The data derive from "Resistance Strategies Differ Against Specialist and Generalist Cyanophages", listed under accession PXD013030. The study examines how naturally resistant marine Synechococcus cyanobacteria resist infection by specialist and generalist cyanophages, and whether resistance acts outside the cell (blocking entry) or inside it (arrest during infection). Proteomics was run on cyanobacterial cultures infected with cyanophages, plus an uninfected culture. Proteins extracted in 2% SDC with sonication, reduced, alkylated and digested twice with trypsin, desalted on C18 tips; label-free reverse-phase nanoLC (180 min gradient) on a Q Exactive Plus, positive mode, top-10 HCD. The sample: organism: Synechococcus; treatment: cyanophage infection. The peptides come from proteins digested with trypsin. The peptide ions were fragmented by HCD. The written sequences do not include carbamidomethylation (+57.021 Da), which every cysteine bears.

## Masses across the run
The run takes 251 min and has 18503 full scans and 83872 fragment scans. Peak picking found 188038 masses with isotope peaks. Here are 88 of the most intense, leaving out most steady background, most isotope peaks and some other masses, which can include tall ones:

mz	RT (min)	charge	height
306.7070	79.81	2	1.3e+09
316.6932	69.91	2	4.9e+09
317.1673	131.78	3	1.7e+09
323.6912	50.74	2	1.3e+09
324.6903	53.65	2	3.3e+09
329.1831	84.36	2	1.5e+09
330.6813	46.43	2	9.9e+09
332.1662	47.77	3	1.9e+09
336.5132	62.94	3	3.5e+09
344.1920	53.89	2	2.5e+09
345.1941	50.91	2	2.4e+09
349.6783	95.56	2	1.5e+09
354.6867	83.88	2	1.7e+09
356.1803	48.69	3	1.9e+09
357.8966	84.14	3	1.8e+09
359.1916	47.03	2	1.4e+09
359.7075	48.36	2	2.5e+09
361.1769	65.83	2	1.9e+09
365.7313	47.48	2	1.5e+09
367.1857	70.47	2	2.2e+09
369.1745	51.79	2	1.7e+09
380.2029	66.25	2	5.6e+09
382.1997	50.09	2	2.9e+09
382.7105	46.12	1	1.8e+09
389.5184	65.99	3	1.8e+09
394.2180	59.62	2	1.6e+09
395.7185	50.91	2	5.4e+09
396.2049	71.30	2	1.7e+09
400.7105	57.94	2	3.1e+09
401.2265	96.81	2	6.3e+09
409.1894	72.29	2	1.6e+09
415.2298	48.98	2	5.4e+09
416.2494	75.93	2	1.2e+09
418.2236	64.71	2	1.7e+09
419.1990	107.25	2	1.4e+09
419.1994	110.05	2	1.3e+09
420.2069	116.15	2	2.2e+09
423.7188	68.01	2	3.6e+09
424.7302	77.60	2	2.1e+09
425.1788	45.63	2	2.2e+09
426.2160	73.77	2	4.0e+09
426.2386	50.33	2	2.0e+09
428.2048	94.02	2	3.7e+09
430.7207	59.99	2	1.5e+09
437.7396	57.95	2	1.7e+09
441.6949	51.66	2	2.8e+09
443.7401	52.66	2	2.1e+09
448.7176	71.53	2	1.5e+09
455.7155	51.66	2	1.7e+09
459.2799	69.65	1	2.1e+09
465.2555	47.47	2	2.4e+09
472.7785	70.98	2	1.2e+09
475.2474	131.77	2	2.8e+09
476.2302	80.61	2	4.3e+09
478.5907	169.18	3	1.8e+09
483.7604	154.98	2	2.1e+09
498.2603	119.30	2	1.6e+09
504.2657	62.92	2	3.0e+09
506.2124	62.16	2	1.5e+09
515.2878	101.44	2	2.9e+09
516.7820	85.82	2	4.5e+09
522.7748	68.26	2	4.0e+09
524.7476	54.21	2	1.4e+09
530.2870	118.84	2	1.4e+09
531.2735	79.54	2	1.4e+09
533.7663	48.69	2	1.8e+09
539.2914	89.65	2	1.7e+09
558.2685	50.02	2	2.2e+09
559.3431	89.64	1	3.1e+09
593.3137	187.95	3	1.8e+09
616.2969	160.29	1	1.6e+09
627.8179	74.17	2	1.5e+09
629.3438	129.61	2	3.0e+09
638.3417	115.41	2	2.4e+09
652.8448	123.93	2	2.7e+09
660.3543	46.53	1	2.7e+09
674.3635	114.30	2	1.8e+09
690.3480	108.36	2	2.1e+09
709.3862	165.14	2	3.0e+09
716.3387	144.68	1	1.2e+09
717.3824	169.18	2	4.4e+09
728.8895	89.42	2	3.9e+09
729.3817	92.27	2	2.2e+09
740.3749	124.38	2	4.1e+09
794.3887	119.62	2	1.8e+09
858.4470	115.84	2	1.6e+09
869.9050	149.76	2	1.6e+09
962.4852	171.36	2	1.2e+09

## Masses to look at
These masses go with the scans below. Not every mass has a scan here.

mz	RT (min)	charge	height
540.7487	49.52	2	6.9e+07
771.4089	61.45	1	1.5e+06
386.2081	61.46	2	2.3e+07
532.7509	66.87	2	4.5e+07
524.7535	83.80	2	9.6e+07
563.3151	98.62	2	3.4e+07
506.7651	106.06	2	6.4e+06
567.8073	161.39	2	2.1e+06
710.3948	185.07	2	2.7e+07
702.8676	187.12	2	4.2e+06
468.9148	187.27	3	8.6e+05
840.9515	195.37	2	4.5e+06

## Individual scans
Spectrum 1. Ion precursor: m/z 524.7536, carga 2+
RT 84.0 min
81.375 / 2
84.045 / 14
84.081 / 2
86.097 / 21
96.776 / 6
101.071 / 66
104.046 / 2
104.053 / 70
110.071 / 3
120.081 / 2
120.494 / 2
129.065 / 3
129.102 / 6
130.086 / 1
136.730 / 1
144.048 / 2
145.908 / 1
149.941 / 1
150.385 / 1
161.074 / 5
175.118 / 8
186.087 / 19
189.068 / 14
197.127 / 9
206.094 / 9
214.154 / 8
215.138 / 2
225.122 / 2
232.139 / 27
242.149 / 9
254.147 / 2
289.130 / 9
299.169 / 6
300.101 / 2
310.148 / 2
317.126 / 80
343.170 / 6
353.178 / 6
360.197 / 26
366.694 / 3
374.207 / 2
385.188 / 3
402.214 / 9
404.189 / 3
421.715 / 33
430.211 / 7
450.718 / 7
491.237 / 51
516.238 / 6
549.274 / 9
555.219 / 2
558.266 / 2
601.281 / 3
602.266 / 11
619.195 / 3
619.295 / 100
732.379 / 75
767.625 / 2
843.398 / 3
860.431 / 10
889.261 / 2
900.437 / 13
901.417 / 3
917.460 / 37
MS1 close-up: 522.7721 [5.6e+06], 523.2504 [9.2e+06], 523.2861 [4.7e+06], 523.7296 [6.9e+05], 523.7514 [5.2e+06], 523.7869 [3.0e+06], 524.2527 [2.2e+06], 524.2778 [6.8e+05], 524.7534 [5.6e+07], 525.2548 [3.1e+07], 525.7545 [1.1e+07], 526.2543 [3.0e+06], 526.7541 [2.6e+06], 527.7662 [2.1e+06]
Call: MGQIQMQGR - confident, 99%
Fragment annotation: 84.045 [immonium Q-NH3] | 86.097 [immonium L/I] | 101.071 [immonium Q] | 104.053 [immonium M] | 161.074 [a2] | 175.118 [y1] | 186.087 [internal GQ] | 189.068 [b2] | 214.154 [internal QI-CO] | 232.139 [y2] | 242.149 [internal QI] | 289.130 [a3] | 299.169 [internal GQI] | 300.101 [b3-NH3] | 310.148 [y5²⁺] | 317.126 [b3] | 343.170 [y3-NH3] | 360.197 [y3] | 366.694 [y6²⁺] | 402.214 [a4] | 430.211 [b4] | 450.718 [y8-NH3²⁺] | 491.237 [y4] | 516.238 [prec-NH3²⁺] | 558.266 [b5] | 602.266 [y5-NH3] | 619.295 [y5] | 732.379 [y6] | 860.431 [y7] | 900.437 [y8-NH3] | 917.460 [y8]

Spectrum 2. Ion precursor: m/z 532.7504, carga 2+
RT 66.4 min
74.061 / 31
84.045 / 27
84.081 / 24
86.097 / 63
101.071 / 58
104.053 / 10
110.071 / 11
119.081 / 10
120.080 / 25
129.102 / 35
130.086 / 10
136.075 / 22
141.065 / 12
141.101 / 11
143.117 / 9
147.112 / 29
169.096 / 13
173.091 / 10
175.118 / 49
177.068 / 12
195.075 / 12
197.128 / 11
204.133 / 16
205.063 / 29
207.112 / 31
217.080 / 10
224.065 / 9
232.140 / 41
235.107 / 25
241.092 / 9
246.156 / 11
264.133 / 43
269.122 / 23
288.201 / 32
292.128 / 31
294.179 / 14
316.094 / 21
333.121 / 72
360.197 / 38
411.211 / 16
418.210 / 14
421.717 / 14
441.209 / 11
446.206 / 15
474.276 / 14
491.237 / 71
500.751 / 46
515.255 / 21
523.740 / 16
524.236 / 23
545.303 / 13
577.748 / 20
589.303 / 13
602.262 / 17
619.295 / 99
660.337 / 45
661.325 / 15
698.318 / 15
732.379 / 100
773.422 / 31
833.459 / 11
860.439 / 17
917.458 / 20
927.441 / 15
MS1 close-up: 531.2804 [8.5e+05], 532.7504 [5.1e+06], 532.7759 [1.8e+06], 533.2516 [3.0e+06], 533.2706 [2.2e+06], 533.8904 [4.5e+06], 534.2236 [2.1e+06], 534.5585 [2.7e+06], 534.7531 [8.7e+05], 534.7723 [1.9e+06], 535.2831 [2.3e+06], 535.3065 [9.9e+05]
Compared with scan 1, the neutral mass is about 15.99 Da heavier. Recurring here: that scan's y1, y2, y3, y4, y5, y6, y7 and y8. Shifted by that mass: that scan's b2 to 205.063, b3 to 333.121, b4 to 446.206.
Call: M[+15.9949]GQIQMQGR - confident, 99%
Fragment annotation: 84.045 [immonium Q-NH3] | 86.097 [immonium L/I] | 101.071 [immonium Q] | 104.053 [immonium M] | 141.065 [b2-CH4SO] | 175.118 [y1] | 177.068 [a2] | 205.063 [b2] | 232.140 [y2] | 269.122 [b3-CH4SO] | 316.094 [b3-NH3] | 333.121 [b3] | 360.197 [y3] | 418.210 [a4] | 446.206 [b4] | 491.237 [y4] | 500.751 [prec-CH4SO²⁺] | 523.740 [prec-H2O²⁺] | 524.236 [prec-NH3²⁺] | 619.295 [y5] | 732.379 [y6] | 860.439 [y7] | 917.458 [y8]

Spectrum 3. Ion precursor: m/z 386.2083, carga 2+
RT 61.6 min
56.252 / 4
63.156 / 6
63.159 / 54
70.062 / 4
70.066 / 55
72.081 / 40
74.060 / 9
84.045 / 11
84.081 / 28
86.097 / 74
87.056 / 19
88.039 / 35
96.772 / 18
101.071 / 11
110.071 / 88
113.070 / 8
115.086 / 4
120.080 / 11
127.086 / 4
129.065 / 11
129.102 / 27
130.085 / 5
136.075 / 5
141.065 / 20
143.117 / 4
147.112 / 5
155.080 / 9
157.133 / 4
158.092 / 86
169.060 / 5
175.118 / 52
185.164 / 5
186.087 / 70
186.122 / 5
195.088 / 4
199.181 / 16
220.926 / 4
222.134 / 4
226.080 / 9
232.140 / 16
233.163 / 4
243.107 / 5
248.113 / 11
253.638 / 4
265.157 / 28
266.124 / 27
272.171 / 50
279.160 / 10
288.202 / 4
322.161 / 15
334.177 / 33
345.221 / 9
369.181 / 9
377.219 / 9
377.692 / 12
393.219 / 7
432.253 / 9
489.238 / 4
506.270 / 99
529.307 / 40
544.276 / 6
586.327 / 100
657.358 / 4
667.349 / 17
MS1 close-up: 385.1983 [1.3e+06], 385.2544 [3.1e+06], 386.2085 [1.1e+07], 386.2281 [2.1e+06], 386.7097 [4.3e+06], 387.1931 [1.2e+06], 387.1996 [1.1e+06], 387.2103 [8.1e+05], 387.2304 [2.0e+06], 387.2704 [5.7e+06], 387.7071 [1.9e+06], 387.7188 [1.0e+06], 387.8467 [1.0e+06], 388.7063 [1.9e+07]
Call: NAGPSLGR - confident, 99%
Fragment annotation: 70.066 [immonium P] | 86.097 [immonium L/I] | 87.056 [a1] | 101.071 [internal AG-CO] | 127.086 [internal GP-CO] | 129.065 [internal AG] | 155.080 [internal GP] | 158.092 [a2] | 169.060 [b2-NH3] | 175.118 [y1] | 186.087 [b2] | 226.080 [b3-NH3] | 232.140 [y2] | 243.107 [b3] | 265.157 [y5²⁺] | 345.221 [y3] | 377.692 [prec-NH3²⁺] | 432.253 [y4] | 529.307 [y5] | 586.327 [y6] | 657.358 [y7]

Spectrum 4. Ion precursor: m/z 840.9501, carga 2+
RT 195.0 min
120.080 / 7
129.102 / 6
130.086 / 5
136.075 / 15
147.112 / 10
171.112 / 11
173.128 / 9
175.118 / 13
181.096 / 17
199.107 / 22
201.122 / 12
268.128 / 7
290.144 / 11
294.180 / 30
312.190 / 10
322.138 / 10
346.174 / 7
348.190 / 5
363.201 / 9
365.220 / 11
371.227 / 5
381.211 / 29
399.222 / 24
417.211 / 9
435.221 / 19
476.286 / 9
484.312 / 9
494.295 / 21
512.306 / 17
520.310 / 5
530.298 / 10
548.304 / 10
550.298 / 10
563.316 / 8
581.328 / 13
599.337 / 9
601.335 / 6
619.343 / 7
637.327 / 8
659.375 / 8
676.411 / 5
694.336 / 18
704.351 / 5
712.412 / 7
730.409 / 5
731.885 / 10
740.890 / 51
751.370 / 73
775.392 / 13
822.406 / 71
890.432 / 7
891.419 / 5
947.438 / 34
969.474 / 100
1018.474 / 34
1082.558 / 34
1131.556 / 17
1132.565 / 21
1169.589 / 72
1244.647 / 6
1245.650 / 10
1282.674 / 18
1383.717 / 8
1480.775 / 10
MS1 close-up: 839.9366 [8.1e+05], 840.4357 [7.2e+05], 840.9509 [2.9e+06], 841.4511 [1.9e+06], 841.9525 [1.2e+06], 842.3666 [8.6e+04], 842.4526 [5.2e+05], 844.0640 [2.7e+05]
Call: LSPTLSLFAGGSGQAFK - confident, 99%
Fragment annotation: 120.080 [immonium F] | 129.102 [y1-H2O] | 130.086 [y1-NH3] | 147.112 [y1] | 171.112 [internal PT-CO] | 173.128 [a2] | 181.096 [internal PT-H2O] | 199.107 [internal PT] | 201.122 [b2] | 294.180 [y2] | 312.190 [internal PTL] | 348.190 [y3-NH3] | 365.220 [y3] | 371.227 [a4] | 381.211 [b4-H2O] | 399.222 [b4] | 484.312 [a5] | 494.295 [b5-H2O] | 512.306 [b5] | 550.298 [y5] | 581.328 [b6-H2O] | 599.337 [b6] | 637.327 [y6] | 659.375 [internal PTLSLF] | 731.885 [y15-H2O²⁺] | 740.890 [y15²⁺] | 751.370 [y8] | 822.406 [y9] | 969.474 [y10] | 1082.558 [y11] | 1169.589 [y12] | 1282.674 [y13] | 1383.717 [y14] | 1480.775 [y15]

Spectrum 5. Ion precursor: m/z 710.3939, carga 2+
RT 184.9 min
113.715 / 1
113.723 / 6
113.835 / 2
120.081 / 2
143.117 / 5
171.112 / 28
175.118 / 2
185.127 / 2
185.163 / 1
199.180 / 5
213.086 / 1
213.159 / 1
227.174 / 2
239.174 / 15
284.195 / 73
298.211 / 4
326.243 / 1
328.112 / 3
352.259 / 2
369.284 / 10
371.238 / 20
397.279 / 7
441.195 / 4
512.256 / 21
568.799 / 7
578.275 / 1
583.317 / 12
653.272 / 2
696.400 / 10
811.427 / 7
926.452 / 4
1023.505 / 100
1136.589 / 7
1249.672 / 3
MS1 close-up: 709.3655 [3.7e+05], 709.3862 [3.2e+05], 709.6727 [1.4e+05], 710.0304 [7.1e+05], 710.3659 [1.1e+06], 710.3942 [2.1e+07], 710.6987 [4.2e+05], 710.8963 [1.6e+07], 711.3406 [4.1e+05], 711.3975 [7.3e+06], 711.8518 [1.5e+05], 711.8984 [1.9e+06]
Call: VALLPDDLPDPVR - confident, 99%
Fragment annotation: 143.117 [a2] | 171.112 [b2] | 175.118 [y1] | 185.127 [internal AL] | 199.180 [internal LL-CO] | 213.086 [internal PD] | 227.174 [internal LL] | 284.195 [b3] | 298.211 [internal ALL] | 328.112 [internal PDD] | 369.284 [a4] | 371.238 [y3] | 397.279 [b4] | 441.195 [internal LPDD] | 512.256 [y9²⁺] | 568.799 [y10²⁺] | 583.317 [y5] | 653.272 [internal PDDLPD] | 696.400 [y6] | 811.427 [y7] | 926.452 [y8] | 1023.505 [y9] | 1136.589 [y10] | 1249.672 [y11]

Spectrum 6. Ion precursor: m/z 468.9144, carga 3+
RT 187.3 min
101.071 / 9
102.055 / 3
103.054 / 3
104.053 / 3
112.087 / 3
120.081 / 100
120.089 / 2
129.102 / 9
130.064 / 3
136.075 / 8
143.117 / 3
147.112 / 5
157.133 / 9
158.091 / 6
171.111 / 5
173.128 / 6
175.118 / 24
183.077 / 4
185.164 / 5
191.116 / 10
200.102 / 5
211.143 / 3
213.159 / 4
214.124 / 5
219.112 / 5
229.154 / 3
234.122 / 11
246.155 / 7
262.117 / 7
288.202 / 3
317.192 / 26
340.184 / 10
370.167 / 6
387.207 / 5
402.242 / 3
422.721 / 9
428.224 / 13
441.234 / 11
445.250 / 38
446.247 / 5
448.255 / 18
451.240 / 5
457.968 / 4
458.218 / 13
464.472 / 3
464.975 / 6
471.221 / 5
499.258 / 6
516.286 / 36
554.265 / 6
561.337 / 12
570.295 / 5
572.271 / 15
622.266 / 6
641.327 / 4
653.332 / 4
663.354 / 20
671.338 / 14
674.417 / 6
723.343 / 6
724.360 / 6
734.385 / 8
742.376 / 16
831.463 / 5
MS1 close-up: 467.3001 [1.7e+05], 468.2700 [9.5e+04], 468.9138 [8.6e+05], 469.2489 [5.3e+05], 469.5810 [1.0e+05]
Call: TPLEMVAFAQAAR - confident, 99%
Fragment annotation: 101.071 [immonium Q] | 102.055 [immonium E] | 104.053 [immonium M] | 112.087 [immonium R-NH3] | 120.081 [immonium F] | 158.091 [y1-NH3] | 171.111 [a2] | 175.118 [y1] | 191.116 [internal AF-CO] | 200.102 [internal AQ] | 211.143 [internal PL] | 219.112 [internal AF] | 246.155 [y2] | 317.192 [y3] | 340.184 [internal PLE] | 428.224 [y4-NH3] | 441.234 [b4] | 445.250 [y4] | 471.221 [internal PLEM] | 499.258 [y5-NH3] | 516.286 [y5] | 554.265 [b5-H2O] | 570.295 [internal PLEMV] | 572.271 [b5] | 641.327 [internal PLEMVA] | 653.332 [b6-H2O] | 663.354 [y6] | 671.338 [b6] | 724.360 [b7-H2O] | 734.385 [y7] | 742.376 [b7]

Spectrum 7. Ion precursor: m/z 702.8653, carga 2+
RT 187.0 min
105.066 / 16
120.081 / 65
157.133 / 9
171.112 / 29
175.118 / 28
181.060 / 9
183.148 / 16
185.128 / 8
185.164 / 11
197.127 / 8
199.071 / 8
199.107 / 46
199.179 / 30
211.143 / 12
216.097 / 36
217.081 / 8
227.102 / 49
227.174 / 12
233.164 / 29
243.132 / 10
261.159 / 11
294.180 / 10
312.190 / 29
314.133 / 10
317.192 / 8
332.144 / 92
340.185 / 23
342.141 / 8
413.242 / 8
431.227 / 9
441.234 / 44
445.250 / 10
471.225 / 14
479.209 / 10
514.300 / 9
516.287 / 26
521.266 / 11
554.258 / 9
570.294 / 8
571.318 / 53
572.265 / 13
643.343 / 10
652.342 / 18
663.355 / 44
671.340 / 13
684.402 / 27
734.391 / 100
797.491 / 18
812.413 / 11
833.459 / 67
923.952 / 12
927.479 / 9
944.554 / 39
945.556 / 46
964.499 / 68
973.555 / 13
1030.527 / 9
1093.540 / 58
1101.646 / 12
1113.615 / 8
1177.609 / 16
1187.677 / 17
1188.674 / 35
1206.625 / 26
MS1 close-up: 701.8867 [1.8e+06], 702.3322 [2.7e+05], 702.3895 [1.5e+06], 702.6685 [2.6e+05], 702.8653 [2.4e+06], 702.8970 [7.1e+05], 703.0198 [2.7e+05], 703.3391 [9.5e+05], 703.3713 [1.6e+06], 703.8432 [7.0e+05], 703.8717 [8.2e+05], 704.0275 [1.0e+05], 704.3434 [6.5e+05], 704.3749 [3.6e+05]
Same neutral mass as scan 6, at another charge and at about the same time. Shared peaks include that scan's b4, b6, y1, y3, y4, y5, y6 and y7.
Call: TPLEMVAFAQAAR - confident, 99%
Fragment annotation: 120.081 [immonium F] | 171.112 [a2] | 175.118 [y1] | 183.148 [internal PL-CO] | 199.107 [b2] | 211.143 [internal PL] | 243.132 [internal LE] | 294.180 [b3-H2O] | 312.190 [b3] | 317.192 [y3] | 340.185 [internal PLE] | 441.234 [b4] | 445.250 [y4] | 471.225 [internal PLEM] | 516.287 [y5] | 554.258 [b5-H2O] | 570.294 [internal PLEMV] | 643.343 [y12-H2O²⁺] | 652.342 [y12²⁺] | 663.355 [y6] | 671.340 [b6] | 734.391 [y7] | 833.459 [y8] | 964.499 [y9] | 1093.540 [y10] | 1206.625 [y11]
Likely interfering peptide: SQSGVFLIGPLER (2+), giving 216.097 [b2] | 514.300 [y4] | 571.318 [y5] | 684.402 [y6] | 944.554 [y8] | 1187.677 [y11]

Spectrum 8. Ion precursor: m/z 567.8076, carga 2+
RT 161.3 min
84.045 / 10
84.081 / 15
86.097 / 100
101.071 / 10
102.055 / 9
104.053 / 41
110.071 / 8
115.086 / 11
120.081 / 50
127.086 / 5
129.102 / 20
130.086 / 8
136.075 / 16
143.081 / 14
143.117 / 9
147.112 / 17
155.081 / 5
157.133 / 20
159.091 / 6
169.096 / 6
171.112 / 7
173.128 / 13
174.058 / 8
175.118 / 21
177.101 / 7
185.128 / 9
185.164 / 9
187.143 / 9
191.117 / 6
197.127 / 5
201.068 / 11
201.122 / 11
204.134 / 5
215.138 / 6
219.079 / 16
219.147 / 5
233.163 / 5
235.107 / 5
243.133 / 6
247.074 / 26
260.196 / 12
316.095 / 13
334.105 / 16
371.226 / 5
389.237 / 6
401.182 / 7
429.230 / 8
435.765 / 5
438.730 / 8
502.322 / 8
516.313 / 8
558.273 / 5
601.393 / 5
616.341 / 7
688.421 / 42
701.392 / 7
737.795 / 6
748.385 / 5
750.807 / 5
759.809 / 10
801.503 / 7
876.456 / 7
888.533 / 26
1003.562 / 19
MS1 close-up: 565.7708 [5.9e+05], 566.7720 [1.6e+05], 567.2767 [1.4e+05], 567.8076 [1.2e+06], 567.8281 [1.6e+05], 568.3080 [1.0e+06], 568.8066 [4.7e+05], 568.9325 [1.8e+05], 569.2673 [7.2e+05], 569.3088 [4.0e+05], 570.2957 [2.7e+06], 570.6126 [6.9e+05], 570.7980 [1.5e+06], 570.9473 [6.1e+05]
Call: MDSISVIELK - confident, 99%
Fragment annotation: 84.045 [immonium E-H2O] | 84.081 [immonium K-NH3] | 86.097 [immonium L/I] | 102.055 [immonium E] | 104.053 [immonium M] | 129.102 [y1-H2O] | 130.086 [y1-NH3] | 147.112 [y1] | 173.128 [internal SI-CO] | 201.122 [internal SI] | 215.138 [internal IE-CO] | 219.079 [a2] | 243.133 [internal IE] | 247.074 [b2] | 260.196 [y2] | 316.095 [b3-H2O] | 334.105 [b3] | 371.226 [y3-H2O] | 389.237 [y3] | 429.230 [internal SVIE] | 435.765 [y8-H2O²⁺] | 502.322 [y4] | 601.393 [y5] | 688.421 [y6] | 801.503 [y7] | 888.533 [y8] | 1003.562 [y9]

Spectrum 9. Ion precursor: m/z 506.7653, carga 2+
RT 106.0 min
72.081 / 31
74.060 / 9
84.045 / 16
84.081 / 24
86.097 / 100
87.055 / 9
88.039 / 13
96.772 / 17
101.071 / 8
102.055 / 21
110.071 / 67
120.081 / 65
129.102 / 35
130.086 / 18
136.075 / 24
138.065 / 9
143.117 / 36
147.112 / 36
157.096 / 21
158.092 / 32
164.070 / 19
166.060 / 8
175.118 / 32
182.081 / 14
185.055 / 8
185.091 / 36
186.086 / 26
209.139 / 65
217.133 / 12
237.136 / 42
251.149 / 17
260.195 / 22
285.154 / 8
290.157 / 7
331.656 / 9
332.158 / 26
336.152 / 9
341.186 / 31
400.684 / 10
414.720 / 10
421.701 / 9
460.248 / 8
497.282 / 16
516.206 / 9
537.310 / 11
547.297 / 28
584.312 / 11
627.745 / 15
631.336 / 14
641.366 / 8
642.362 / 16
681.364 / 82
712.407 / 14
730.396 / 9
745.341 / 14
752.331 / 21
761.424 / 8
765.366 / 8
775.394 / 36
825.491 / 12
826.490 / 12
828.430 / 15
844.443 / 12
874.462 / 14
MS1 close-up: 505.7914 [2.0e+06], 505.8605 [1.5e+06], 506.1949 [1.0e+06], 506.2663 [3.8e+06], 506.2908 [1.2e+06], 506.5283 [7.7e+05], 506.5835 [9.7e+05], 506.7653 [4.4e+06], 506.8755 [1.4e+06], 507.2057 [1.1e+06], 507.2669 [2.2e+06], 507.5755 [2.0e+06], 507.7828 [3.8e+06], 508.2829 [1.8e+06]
Call: SPFPSPPQR - confident, 99%
Fragment annotation: 84.045 [immonium Q-NH3] | 101.071 [immonium Q] | 120.081 [immonium F] | 157.096 [a2] | 158.092 [y1-NH3] | 175.118 [y1] | 185.091 [b2] | 332.158 [b3] | 341.186 [y6²⁺] | 414.720 [y7²⁺] | 497.282 [y4] | 584.312 [y5] | 681.364 [y6] | 828.430 [y7]

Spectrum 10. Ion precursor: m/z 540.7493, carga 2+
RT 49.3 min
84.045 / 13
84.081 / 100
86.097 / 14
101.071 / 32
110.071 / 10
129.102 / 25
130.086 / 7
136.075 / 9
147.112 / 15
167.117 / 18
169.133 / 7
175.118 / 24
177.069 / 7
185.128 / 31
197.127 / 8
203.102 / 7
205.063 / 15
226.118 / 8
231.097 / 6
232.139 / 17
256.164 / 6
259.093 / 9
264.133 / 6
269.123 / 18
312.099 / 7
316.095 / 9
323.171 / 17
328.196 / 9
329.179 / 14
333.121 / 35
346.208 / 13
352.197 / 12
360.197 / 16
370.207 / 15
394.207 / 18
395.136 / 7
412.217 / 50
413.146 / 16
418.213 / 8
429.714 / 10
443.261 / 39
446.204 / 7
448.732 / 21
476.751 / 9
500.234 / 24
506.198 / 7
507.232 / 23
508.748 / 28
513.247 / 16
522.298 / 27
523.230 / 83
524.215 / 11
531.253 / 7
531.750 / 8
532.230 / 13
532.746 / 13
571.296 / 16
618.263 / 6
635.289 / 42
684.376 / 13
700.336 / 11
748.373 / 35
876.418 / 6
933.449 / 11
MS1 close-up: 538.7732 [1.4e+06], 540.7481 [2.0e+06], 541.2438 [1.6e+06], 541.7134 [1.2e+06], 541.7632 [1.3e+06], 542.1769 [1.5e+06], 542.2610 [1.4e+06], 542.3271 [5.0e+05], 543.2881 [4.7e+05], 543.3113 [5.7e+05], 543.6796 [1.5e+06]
Against scan 2, this peptide measures about 16.00 Da heavier. Recurring here: scan 2's b2, b3, b4, y1, y2 and y3. Shifted by that mass: scan 2's y4 to 507.232, y5 to 635.289, y6 to 748.373, y8 to 933.449.
Call: M[+15.9949]GQIQM[+15.9949]QGR - confident, 99%
Fragment annotation: 84.045 [immonium Q-NH3] | 86.097 [immonium L/I] | 101.071 [immonium Q] | 175.118 [y1] | 177.069 [a2] | 205.063 [b2] | 232.139 [y2] | 269.123 [b3-CH4SO] | 316.095 [b3-NH3] | 333.121 [b3] | 360.197 [y3] | 370.207 [internal QIQ] | 418.213 [a4] | 446.204 [b4] | 507.232 [y4] | 508.748 [prec-CH4SO²⁺] | 532.230 [prec-NH3²⁺] | 571.296 [y5-CH4SO] | 618.263 [y5-NH3] | 635.289 [y5] | 684.376 [y6-CH4SO] | 748.373 [y6] | 933.449 [y8]

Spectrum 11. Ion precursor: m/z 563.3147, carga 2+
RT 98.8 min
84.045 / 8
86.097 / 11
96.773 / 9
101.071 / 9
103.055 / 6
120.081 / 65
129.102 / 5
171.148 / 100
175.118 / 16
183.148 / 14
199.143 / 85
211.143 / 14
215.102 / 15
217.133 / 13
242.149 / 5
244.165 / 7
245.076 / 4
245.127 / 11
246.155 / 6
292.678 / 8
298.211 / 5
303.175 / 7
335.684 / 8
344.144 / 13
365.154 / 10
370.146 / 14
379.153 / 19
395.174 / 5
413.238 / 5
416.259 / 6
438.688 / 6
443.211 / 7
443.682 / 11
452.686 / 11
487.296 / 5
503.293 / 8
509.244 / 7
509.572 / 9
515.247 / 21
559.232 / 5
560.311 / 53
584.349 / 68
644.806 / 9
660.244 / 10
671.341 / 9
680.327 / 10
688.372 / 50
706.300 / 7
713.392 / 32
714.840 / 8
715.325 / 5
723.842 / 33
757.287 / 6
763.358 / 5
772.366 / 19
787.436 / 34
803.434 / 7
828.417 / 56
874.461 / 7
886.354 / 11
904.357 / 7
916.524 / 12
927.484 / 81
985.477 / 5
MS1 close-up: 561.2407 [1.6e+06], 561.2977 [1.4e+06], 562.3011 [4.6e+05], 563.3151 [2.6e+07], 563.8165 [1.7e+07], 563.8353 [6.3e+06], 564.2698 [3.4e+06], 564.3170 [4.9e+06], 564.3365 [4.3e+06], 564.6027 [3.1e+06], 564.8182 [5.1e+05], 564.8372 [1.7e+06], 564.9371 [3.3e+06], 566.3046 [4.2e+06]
Call: VVVDEPAAVAR - confident, 99%
Fragment annotation: 84.045 [immonium E-H2O] | 171.148 [a2] | 175.118 [y1] | 199.143 [b2] | 215.102 [internal VD] | 242.149 [internal AAV] | 245.076 [internal DE] | 246.155 [y2] | 292.678 [y6²⁺] | 298.211 [b3] | 344.144 [internal VDE] | 413.238 [b4] | 416.259 [y4] | 443.211 [internal VVDE] | 487.296 [y5] | 584.349 [y6] | 713.392 [y7] | 828.417 [y8] | 927.484 [y9]

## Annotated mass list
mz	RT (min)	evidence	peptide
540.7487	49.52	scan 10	M[+15.9949]GQIQM[+15.9949]QGR
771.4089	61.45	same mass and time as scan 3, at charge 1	NAGPSLGR
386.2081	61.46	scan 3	NAGPSLGR
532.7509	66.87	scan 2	M[+15.9949]GQIQMQGR
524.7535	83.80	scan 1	MGQIQMQGR
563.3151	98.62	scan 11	VVVDEPAAVAR
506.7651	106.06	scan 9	SPFPSPPQR
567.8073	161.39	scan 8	MDSISVIELK
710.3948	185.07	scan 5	VALLPDDLPDPVR
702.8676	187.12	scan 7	TPLEMVAFAQAAR
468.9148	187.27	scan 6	TPLEMVAFAQAAR
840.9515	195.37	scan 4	LSPTLSLFAGGSGQAFK